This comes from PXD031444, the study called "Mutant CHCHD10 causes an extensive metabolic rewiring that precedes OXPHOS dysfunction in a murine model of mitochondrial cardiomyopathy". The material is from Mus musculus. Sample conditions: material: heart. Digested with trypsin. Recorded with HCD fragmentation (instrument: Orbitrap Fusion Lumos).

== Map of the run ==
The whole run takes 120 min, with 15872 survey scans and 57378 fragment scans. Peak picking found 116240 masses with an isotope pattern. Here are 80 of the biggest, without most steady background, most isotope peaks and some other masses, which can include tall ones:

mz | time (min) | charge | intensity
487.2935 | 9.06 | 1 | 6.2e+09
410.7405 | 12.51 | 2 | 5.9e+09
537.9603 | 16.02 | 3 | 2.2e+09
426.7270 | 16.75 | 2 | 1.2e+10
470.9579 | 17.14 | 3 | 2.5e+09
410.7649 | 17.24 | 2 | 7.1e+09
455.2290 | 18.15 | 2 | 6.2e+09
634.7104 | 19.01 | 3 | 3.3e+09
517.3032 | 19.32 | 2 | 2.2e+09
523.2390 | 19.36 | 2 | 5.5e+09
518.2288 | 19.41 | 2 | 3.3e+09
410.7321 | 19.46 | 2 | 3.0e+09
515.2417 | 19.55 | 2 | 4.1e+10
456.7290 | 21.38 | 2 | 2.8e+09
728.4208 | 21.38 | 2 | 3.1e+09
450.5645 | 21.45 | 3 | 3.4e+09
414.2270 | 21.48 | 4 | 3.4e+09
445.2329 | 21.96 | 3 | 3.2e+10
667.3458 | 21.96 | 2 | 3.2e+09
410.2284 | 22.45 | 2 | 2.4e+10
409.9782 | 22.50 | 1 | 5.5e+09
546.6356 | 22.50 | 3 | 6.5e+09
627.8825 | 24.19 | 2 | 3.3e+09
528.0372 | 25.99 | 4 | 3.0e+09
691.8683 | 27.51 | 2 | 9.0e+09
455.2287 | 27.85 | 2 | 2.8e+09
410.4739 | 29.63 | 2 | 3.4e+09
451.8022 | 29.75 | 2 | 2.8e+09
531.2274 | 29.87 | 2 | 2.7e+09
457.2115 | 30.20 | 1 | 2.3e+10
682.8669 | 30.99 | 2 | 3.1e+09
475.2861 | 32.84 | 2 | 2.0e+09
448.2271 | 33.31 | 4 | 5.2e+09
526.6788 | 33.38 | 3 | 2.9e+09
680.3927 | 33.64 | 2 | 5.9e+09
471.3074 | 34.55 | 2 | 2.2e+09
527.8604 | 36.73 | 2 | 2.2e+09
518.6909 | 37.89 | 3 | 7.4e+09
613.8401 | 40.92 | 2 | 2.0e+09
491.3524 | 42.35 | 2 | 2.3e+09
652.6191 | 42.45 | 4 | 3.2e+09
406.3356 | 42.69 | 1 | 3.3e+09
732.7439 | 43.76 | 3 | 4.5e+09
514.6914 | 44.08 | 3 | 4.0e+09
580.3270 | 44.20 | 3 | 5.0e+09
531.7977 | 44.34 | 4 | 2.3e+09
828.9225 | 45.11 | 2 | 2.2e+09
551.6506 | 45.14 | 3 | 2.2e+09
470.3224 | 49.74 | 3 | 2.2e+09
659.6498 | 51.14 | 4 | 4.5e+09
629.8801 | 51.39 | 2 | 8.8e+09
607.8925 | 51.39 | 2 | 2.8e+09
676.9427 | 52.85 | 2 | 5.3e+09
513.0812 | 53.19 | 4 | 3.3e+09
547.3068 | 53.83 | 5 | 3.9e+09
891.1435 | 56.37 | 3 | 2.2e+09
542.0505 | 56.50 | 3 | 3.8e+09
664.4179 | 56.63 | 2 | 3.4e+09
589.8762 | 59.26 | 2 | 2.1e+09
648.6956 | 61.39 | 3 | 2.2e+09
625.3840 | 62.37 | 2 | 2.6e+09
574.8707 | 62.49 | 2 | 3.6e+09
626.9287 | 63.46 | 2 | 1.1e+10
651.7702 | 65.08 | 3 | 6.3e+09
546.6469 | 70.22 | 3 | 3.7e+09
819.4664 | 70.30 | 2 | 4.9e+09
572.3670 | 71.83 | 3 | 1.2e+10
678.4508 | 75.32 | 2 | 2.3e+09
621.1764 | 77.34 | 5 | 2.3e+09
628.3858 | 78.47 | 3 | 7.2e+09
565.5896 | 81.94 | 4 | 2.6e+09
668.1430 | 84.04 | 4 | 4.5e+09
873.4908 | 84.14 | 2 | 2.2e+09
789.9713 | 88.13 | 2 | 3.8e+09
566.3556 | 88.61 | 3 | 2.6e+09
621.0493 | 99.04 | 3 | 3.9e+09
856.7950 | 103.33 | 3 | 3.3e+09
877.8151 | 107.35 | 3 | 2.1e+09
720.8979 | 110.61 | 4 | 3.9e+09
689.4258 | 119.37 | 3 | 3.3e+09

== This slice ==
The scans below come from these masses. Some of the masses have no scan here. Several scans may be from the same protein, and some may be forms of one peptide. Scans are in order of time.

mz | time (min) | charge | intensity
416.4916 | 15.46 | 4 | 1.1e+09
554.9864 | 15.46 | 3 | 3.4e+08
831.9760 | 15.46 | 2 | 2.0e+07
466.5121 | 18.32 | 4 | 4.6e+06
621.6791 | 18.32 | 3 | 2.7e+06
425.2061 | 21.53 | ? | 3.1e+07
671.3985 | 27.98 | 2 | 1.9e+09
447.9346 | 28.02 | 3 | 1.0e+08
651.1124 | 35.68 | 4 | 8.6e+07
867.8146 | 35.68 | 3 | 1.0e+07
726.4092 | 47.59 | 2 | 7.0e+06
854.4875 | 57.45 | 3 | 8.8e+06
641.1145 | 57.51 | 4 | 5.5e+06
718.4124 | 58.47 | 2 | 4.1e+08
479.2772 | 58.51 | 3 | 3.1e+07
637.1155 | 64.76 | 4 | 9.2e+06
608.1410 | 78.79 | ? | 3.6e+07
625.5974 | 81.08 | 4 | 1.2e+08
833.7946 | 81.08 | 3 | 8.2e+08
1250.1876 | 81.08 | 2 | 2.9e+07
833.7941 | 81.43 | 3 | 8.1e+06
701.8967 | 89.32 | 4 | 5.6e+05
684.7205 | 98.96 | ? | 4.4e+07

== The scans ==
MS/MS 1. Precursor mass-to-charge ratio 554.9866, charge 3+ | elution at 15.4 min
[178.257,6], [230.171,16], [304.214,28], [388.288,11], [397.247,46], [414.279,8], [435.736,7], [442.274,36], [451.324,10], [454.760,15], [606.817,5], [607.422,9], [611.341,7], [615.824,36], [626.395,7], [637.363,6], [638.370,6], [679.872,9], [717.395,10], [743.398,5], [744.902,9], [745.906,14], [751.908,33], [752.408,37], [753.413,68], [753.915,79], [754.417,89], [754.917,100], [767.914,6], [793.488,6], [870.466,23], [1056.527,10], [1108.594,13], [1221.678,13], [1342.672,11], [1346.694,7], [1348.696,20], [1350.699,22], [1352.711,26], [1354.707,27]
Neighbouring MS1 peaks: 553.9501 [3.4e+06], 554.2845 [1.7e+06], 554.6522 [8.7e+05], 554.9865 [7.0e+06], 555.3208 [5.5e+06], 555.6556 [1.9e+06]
Best match: [TMTpro]-HIAEDADRK[TMTpro] (0.99)
Marked peaks: y4(2+) 397.25, b1 442.27, y2(2+) 304.21, b5 870.47, y5(2+) 454.76, y8 1221.68, y7 1108.59, b7 1056.53, y1 451.32, y2 607.42, a1 414.28, b5(2+) 435.74, b3 626.40, y8(2+) 611.34, y4 793.49, b8(2+) 606.82

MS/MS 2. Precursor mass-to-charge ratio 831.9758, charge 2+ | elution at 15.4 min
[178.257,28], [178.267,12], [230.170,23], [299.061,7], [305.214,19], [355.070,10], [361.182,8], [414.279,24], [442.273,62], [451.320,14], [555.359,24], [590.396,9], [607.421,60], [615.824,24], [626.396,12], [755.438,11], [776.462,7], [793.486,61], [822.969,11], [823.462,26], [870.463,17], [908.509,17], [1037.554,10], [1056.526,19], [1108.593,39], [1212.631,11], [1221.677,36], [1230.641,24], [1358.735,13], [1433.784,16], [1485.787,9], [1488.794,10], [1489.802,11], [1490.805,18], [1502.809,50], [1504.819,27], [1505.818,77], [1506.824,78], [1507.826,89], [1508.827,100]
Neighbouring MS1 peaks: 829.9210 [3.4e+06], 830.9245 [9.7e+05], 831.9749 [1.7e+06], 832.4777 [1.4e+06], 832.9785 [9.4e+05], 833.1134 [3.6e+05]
The same neutral mass as scan 1, in a different charge state and at about the same time. Shared peaks include that scan's b3, b5, b7, y1, y2, y4, y7 and y8.
Best match: [TMTpro]-HIAEDADRK[TMTpro] (0.99)
Marked peaks: b1 442.27, y4 793.49, y2 607.42, y7 1108.59, y8 1221.68, prec-NH3(2+) 823.46, b2 555.36, a1 414.28, b7 1056.53, intact tag 305.21, b5 870.46, y5 908.51, y1 451.32, b3 626.40, b4 755.44, prec-H2O(2+) 822.97, b8 1212.63, y6 1037.55, y2-NH3 590.40, y4-NH3 776.46

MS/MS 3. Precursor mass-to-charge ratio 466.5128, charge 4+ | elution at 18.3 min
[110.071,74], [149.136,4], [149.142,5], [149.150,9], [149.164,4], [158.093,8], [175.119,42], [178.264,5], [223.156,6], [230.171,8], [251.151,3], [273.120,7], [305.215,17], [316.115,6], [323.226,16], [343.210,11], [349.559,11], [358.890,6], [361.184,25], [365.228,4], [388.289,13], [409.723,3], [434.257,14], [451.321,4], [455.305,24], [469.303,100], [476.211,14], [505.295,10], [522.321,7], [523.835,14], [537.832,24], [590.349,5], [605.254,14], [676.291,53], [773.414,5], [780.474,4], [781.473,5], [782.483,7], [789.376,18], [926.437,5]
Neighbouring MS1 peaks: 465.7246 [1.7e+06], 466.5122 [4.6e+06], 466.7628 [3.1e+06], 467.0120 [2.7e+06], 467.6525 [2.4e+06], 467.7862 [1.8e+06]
Best match: [TMTpro]-EAK[TMTpro]HIAEDADR (0.99)
Marked peaks: b3(2+) 469.30, H immonium 110.07, y6 676.29, y1 175.12, y3 361.18, b4(2+) 537.83, y7 789.38, intact tag 305.22, b1 434.26, y5 605.25, y4 476.21, b2 505.30, y1-NH3 158.09, y2-NH3 273.12, int(AED) 316.12, b4(3+) 358.89, int(HI-CO) 223.16, y8 926.44, int(HI) 251.15

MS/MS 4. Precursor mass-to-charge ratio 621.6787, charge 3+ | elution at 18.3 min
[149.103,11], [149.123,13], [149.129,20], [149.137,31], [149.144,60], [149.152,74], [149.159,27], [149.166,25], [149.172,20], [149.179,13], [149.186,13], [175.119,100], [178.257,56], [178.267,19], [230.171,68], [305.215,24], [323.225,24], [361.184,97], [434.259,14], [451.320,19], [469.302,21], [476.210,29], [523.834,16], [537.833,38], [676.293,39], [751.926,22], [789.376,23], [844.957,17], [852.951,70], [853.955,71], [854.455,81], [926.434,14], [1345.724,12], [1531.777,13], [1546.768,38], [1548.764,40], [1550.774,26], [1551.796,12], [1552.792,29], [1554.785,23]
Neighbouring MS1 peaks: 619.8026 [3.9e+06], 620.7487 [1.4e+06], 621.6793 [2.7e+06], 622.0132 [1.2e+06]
Same neutral mass as scan 3, in a different charge state and at about the same time. Recurring here: scan 3's b3(2+), b4(2+), y1, y3, y4, y6, y7 and y8.
Best match: [TMTpro]-EAK[TMTpro]HIAEDADR (0.99)
Marked peaks: y1 175.12, y3 361.18, y6 676.29, b4(2+) 537.83, y4 476.21, intact tag 305.22, y7 789.38, b8(2+) 751.93, b3(2+) 469.30, b10(2+) 844.96, y8 926.43, b1 434.26

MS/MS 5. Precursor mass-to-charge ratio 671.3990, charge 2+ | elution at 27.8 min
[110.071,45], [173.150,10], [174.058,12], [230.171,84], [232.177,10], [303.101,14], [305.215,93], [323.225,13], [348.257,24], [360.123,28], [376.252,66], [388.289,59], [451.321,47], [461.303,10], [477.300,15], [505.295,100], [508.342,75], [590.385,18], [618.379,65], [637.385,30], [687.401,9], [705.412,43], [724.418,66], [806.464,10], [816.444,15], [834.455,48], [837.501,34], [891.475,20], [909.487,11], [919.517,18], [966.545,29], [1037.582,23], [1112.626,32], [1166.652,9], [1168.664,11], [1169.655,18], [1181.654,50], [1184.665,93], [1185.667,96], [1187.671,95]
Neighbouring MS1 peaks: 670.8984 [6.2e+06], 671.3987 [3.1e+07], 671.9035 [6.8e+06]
Best match: [TMTpro]-AELSEGK[TMTpro] (0.99)
Marked peaks: b2 505.30, intact tag 305.22, y2 508.34, y4 724.42, b1 376.25, b3 618.38, b5 834.46, y1 451.32, b4 705.41, y5 837.50, y3 637.39, y6 966.55, a1 348.26, b6 891.48, a3 590.39, a2 477.30, b5-H2O 816.44, a5 806.46, b4-H2O 687.40

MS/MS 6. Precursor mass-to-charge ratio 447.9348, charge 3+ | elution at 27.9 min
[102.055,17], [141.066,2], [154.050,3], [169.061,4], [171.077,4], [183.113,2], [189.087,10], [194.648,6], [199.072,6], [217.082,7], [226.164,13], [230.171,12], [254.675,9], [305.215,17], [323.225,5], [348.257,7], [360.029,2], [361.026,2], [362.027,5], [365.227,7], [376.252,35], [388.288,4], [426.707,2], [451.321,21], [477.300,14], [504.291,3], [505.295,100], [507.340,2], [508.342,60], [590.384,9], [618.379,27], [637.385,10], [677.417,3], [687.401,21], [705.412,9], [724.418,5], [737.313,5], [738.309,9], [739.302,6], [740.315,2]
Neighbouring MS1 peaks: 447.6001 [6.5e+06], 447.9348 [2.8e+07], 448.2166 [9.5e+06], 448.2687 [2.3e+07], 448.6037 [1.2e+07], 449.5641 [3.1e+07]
The same neutral mass as scan 5, at another charge and at about the same time. Shared peaks include that scan's b1, b2, b3, b4, y1, y2, y3 and y4.
Best match: [TMTpro]-AELSEGK[TMTpro] (0.99)
Marked peaks: b2 505.30, y2 508.34, b1 376.25, b3 618.38, b4-H2O 687.40, y1 451.32, intact tag 305.22, E immonium 102.06, a2 477.30, y1(2+) 226.16, y3 637.39, int(SE-CO) 189.09, a3 590.38, b4 705.41, y2(2+) 254.68, int(SE) 217.08, a1 348.26, int(SE-H2O) 199.07, y4 724.42, a4 677.42

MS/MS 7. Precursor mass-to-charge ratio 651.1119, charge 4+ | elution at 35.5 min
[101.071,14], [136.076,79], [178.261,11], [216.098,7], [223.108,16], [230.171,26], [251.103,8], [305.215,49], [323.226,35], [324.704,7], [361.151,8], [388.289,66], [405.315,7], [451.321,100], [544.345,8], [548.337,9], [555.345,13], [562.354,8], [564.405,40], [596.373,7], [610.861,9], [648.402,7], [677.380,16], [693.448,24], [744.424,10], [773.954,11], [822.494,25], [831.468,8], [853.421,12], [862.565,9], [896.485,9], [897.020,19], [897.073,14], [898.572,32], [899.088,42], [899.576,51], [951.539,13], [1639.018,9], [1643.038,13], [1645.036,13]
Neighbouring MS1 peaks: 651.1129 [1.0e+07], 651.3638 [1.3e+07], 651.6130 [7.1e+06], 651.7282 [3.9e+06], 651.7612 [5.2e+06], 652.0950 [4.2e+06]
Best match: YSQK[TMTpro]EDK[TMTpro]YEEEIK[TMTpro] (0.99)
Marked peaks: y1 451.32, Y immonium 136.08, intact tag 305.22, y2 564.41, y4 822.49, y3 693.45, int(K[TMTpro]ED) 677.38, a2 223.11, Q immonium 101.07, y5 951.54, y7(2+) 773.95, b7(2+) 744.42, y8(2+) 831.47, b2 251.10, b3-H2O 361.15, int(SQK[TMTpro]) 648.40

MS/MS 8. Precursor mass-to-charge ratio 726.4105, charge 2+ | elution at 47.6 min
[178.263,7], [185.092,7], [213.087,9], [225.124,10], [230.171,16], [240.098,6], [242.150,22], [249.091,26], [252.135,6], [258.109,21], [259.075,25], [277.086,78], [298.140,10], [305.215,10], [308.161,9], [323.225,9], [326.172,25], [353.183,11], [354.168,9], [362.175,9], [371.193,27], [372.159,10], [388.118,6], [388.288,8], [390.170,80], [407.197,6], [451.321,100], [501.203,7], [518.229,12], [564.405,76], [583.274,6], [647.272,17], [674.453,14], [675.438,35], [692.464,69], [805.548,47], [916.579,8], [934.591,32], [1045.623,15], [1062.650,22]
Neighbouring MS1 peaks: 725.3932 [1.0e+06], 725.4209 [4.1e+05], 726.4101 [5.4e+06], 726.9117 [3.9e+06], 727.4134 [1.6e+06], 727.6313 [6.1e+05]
Best match: M[Oxidation]ELQEIQLK[TMTpro] (0.50); alternatively M[Oxidation]EIQEIQLK[TMTpro] (0.50)
Marked peaks, taking the likeliest candidate: y1 451.32, b3 390.17, b2 277.09, y2 564.41, y3 692.46, y4 805.55, y3-NH3 675.44, y5 934.59, int(ELQ) 371.19, a2 249.09, b2-H2O 259.08, b3-CH4SO 326.17, y6 1062.65, int(LQ) 242.15, int(QE) 258.11, b5 647.27, y6-NH3 1045.62, y3-H2O 674.45, b4 518.23, int(ELQ-H2O) 353.18, intact tag 305.22, b3-H2O 372.16, b2-CH4SO 213.09, a3 362.18, y5-H2O 916.58, b4-NH3 501.20, b5-CH4SO 583.27, int(QE-H2O) 240.10

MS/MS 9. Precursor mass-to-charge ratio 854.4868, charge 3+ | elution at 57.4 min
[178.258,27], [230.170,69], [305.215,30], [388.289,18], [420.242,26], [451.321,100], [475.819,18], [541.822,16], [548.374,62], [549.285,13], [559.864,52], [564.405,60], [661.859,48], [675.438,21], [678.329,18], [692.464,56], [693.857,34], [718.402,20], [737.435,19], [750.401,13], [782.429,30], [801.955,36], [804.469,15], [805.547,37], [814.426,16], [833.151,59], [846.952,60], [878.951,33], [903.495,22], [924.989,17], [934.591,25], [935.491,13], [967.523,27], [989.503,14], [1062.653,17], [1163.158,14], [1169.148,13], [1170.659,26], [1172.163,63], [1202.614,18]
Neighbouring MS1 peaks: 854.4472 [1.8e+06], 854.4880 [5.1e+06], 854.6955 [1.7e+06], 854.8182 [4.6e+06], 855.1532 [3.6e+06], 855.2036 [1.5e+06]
Best match: [TMTpro]-DEEK[TMTpro]M[Oxidation]ELQEIQLK[TMTpro] (0.50); alternatively [TMTpro]-DEEK[TMTpro]M[Oxidation]EIQEIQLK[TMTpro] (0.50)
Marked peaks, taking the likeliest candidate: y1 451.32, y2 564.41, prec-CH4SO(3+) 833.15, y3 692.46, y4 805.55, b6(2+) 693.86, b9(2+) 878.95, intact tag 305.22, b1 420.24, y5 934.59, y3-NH3 675.44, b3 678.33, y6 1062.65, b8(2+) 814.43, b7(2+) 750.40, b10(2+) 935.49, b2 549.29

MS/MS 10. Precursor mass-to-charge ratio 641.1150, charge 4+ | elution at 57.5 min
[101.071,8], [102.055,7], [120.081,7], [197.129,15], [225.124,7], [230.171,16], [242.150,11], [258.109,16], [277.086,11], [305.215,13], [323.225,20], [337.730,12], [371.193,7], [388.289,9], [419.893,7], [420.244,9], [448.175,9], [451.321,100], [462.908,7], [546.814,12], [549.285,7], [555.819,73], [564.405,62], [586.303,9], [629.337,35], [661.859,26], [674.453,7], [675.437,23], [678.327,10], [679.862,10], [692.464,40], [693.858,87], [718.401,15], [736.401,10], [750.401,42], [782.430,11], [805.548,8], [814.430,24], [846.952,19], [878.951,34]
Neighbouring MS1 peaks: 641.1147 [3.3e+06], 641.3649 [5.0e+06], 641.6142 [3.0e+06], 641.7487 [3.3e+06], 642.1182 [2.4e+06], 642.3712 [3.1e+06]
Best match: [TMTpro]-DEEK[TMTpro]M[Oxidation]ELQEIQLK[TMTpro] (0.50); alternatively [TMTpro]-DEEK[TMTpro]M[Oxidation]EIQEIQLK[TMTpro] (0.50)
Marked peaks, taking the likeliest candidate: y1 451.32, b6(2+) 693.86, b4(2+) 555.82, y2 564.41, b7(2+) 750.40, y3 692.46, b5(2+) 629.34, b9(2+) 878.95, b8(2+) 814.43, y3-NH3 675.44, int(QE) 258.11, intact tag 305.22, b4-H2O(2+) 546.81, int(M[Oxidation]E) 277.09, int(LQ) 242.15, b3 678.33, b1 420.24, y4 805.55, Q immonium 101.07, b2 549.29, y3-H2O 674.45, E immonium 102.06, int(ELQ) 371.19

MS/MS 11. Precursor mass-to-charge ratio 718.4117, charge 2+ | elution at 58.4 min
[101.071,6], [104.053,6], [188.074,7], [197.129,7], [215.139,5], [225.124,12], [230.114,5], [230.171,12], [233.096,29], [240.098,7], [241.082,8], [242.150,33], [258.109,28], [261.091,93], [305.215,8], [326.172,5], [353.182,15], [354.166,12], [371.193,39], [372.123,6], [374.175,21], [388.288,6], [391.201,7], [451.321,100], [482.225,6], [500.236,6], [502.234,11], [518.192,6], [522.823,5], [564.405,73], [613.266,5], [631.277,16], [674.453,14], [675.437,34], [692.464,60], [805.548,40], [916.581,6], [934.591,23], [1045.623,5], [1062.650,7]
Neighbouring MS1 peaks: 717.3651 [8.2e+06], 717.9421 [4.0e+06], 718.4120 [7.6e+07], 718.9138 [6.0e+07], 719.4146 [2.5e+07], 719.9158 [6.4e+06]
Best match: MELQEIQLK[TMTpro] (0.50); alternatively MEIQEIQLK[TMTpro] (0.50)
Marked peaks, taking the likeliest candidate: y1 451.32, b2 261.09, y2 564.41, y3 692.46, y4 805.55, int(ELQ) 371.19, y3-NH3 675.44, int(LQ) 242.15, a2 233.10, int(QE) 258.11, y5 934.59, b3 374.18, b5 631.28, int(ELQ-H2O) 353.18, y3-H2O 674.45, b4 502.23, intact tag 305.22, int(QE-H2O) 240.10, y6 1062.65, y5-H2O 916.58, M immonium 104.05, int(ELQE) 500.24, Q immonium 101.07, b5-H2O 613.27, y6-NH3 1045.62, int(QE-CO) 230.11, y6-H2O(2+) 522.82

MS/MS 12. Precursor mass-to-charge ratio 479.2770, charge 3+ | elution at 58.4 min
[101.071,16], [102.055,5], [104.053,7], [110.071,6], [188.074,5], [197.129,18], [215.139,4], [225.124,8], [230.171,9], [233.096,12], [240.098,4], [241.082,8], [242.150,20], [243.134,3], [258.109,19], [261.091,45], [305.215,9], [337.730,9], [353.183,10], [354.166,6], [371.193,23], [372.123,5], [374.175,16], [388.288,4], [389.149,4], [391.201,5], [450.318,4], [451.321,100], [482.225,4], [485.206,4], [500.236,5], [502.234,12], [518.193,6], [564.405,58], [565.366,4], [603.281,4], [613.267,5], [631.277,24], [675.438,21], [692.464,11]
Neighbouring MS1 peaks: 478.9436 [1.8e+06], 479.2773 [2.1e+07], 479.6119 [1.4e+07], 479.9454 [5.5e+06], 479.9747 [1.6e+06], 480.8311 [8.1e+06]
Best match: MELQEIQLK[TMTpro] (0.50); alternatively MEIQEIQLK[TMTpro] (0.50)
Marked peaks, taking the likeliest candidate: y1 451.32, y2 564.41, b2 261.09, b5 631.28, int(ELQ) 371.19, y3-NH3 675.44, int(LQ) 242.15, int(QE) 258.11, b3 374.18, Q immonium 101.07, b4 502.23, a2 233.10, y3 692.46, int(ELQ-H2O) 353.18, intact tag 305.22, int(EL-H2O) 225.12, M immonium 104.05, b5-H2O 613.27, E immonium 102.06, int(ELQE) 500.24, a5 603.28, int(QE-H2O) 240.10, b4-NH3 485.21, int(EL-CO) 215.14, int(EL) 243.13

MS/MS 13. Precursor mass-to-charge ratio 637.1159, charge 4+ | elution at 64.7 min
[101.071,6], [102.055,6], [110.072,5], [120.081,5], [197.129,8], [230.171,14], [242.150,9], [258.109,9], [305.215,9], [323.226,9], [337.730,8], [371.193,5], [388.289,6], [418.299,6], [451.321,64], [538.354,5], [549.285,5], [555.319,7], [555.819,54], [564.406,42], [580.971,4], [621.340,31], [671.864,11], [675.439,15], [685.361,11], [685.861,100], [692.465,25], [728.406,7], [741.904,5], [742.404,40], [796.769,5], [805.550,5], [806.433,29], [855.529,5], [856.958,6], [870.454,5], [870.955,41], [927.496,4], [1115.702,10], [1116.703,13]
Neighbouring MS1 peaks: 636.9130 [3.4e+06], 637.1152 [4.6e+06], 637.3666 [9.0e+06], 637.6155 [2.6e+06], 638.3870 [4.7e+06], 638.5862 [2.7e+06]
Best match: [TMTpro]-DEEK[TMTpro]MELQEIQLK[TMTpro] (0.50); alternatively [TMTpro]-DEEK[TMTpro]MEIQEIQLK[TMTpro] (0.50)
Marked peaks, taking the likeliest candidate: b6(2+) 685.86, y1 451.32, b4(2+) 555.82, y2 564.41, b9(2+) 870.96, b7(2+) 742.40, b5(2+) 621.34, b8(2+) 806.43, y3 692.47, y3-NH3 675.44, intact tag 305.22, int(LQ) 242.15, int(QE) 258.11, E immonium 102.06, Q immonium 101.07, y4 805.55, int(ELQ) 371.19, b2 549.29, b10(2+) 927.50

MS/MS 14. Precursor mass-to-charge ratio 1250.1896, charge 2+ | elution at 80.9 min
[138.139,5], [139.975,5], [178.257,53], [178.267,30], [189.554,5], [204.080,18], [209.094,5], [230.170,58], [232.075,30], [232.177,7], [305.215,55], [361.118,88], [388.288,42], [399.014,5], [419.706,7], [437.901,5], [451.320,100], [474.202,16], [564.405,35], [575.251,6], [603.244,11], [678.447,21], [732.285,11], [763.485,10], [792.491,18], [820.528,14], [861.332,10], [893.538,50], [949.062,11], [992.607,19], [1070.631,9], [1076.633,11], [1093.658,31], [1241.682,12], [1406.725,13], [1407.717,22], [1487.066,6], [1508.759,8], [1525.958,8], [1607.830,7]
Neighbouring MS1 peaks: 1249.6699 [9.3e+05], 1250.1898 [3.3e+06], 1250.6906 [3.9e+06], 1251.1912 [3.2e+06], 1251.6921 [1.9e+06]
Best match: C[Carbamidomethyl]AELEEELK[TMTpro]TVTNNLK[TMTpro] (0.99)
Marked peaks: y1 451.32, b3 361.12, intact tag 305.22, y5 893.54, y2 564.41, y7 1093.66, b2 232.08, b9 13C 1407.72, y3 678.45, y6 992.61, y4 792.49, a2 204.08, b4 474.20, b9 1406.73, prec-NH3(2+) 1241.68, y11(2+) 949.06, b5 603.24, b6 732.29, y7-NH3 1076.63, b7 861.33, y8(2+) 763.49, y8 1525.96, a5 575.25

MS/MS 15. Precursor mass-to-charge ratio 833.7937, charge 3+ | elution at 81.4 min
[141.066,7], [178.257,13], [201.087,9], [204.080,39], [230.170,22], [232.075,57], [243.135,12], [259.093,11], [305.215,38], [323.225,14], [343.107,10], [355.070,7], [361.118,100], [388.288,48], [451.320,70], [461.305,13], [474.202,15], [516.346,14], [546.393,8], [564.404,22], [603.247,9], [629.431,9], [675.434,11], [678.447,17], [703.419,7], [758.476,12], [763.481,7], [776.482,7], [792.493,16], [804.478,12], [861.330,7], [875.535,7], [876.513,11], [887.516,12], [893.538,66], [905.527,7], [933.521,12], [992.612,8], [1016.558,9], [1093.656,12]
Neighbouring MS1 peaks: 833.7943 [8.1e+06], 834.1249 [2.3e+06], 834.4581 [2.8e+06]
The same neutral mass as scan 14, in a different charge state. Recurring here: scan 14's y1, y2, y3, y4, y5, y6, y7 and y8(2+).
Best match: C[Carbamidomethyl]AELEEELK[TMTpro]TVTNNLK[TMTpro] (0.99)
Marked peaks: b3 361.12, y1 451.32, y5 893.54, b2 232.08, a2 204.08, intact tag 305.22, y2 564.40, y3 678.45, y4 792.49, b4 474.20, y7 1093.66, int(EELK[TMTpro]) 804.48, int(EL) 243.14, int(EE) 259.09, y5-NH3 876.51, int(ELK[TMTpro]) 675.43, b3-H2O 343.11, b5 603.25, int(AE) 201.09, y6 992.61, y2-H2O 546.39, int(ELK[TMTpro]T) 776.48, y8(2+) 763.48, b7 861.33, y5-H2O 875.54

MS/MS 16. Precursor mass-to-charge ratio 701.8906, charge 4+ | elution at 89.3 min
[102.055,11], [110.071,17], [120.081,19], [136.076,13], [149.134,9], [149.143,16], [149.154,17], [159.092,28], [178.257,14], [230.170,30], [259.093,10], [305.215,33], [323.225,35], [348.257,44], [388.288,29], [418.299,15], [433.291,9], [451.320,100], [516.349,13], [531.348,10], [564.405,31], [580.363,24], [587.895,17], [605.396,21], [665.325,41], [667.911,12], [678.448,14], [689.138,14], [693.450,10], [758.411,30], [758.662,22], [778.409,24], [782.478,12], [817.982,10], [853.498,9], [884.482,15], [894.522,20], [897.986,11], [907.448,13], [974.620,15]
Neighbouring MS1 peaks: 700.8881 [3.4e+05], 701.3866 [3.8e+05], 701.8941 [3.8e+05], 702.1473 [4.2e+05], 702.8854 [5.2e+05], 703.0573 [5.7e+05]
Against scan 14, the neutral mass is about 305.17 Da heavier. The peaks in common include that scan's y1, y2 and y3.
Best match: [TMTpro]-C[Carbamidomethyl]AELEEELK[TMTpro]TVTN[Deamidated]NLK[TMTpro] (0.80)
Marked peaks: y1 451.32, b3 665.33, intact tag 305.22, y2 564.41, b4 778.41, y5 894.52, y3 678.45, b5 907.45, E immonium 102.06

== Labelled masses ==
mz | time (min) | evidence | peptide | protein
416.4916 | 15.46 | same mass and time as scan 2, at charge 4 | [TMTpro]-HIAEDADRK[TMTpro] | Tpm1
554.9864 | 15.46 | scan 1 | [TMTpro]-HIAEDADRK[TMTpro] | Tpm1
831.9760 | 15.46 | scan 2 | [TMTpro]-HIAEDADRK[TMTpro] | Tpm1
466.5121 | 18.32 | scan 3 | [TMTpro]-EAK[TMTpro]HIAEDADR | Tpm1
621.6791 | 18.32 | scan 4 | [TMTpro]-EAK[TMTpro]HIAEDADR | Tpm1
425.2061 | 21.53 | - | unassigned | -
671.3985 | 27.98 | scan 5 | [TMTpro]-AELSEGK[TMTpro] | Tpm1
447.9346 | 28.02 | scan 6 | [TMTpro]-AELSEGK[TMTpro] | Tpm1
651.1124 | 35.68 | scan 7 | YSQK[TMTpro]EDK[TMTpro]YEEEIK[TMTpro] | Tpm1 (or a close relative)
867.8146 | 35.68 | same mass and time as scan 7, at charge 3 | YSQK[TMTpro]EDK[TMTpro]YEEEIK[TMTpro] | Tpm1 (or a close relative)
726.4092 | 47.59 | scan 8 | M[Oxidation]ELQEIQLK[TMTpro] (I or L uncertain) | Tpm1 (or a close relative)
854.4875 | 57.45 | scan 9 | [TMTpro]-DEEK[TMTpro]M[Oxidation]ELQEIQLK[TMTpro] (I or L uncertain) | Tpm1 (or a close relative)
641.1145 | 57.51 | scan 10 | [TMTpro]-DEEK[TMTpro]M[Oxidation]ELQEIQLK[TMTpro] (I or L uncertain) | Tpm1 (or a close relative)
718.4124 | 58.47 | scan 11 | MELQEIQLK[TMTpro] (I or L uncertain) | Tpm1 (or a close relative)
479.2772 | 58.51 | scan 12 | MELQEIQLK[TMTpro] (I or L uncertain) | Tpm1 (or a close relative)
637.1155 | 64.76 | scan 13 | [TMTpro]-DEEK[TMTpro]MELQEIQLK[TMTpro] (I or L uncertain) | Tpm1 (or a close relative)
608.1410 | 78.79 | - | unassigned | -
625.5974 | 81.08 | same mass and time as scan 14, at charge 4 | C[Carbamidomethyl]AELEEELK[TMTpro]TVTNNLK[TMTpro] | Tpm1
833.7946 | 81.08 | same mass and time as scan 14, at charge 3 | C[Carbamidomethyl]AELEEELK[TMTpro]TVTNNLK[TMTpro] | Tpm1
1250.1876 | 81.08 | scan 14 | C[Carbamidomethyl]AELEEELK[TMTpro]TVTNNLK[TMTpro] | Tpm1
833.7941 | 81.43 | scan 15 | C[Carbamidomethyl]AELEEELK[TMTpro]TVTNNLK[TMTpro] | Tpm1
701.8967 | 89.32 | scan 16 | [TMTpro]-C[Carbamidomethyl]AELEEELK[TMTpro]TVTN[Deamidated]NLK[TMTpro] (uncertain) | Tpm1, if the peptide is right
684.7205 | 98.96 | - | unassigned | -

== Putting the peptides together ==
- Scans 1, 2, 3, 4, 5, 6, 7, 8, 9, 10, 11, 12, 13, 14 and 15: 7 peptides of Tropomyosin alpha-1 chain (Tpm1, P58771). These scans cover residues 137-161, 183-205 and 214-226 of its 284 residues. 3 of the peptides could also come from a close relative. Scan 16 may belong here too.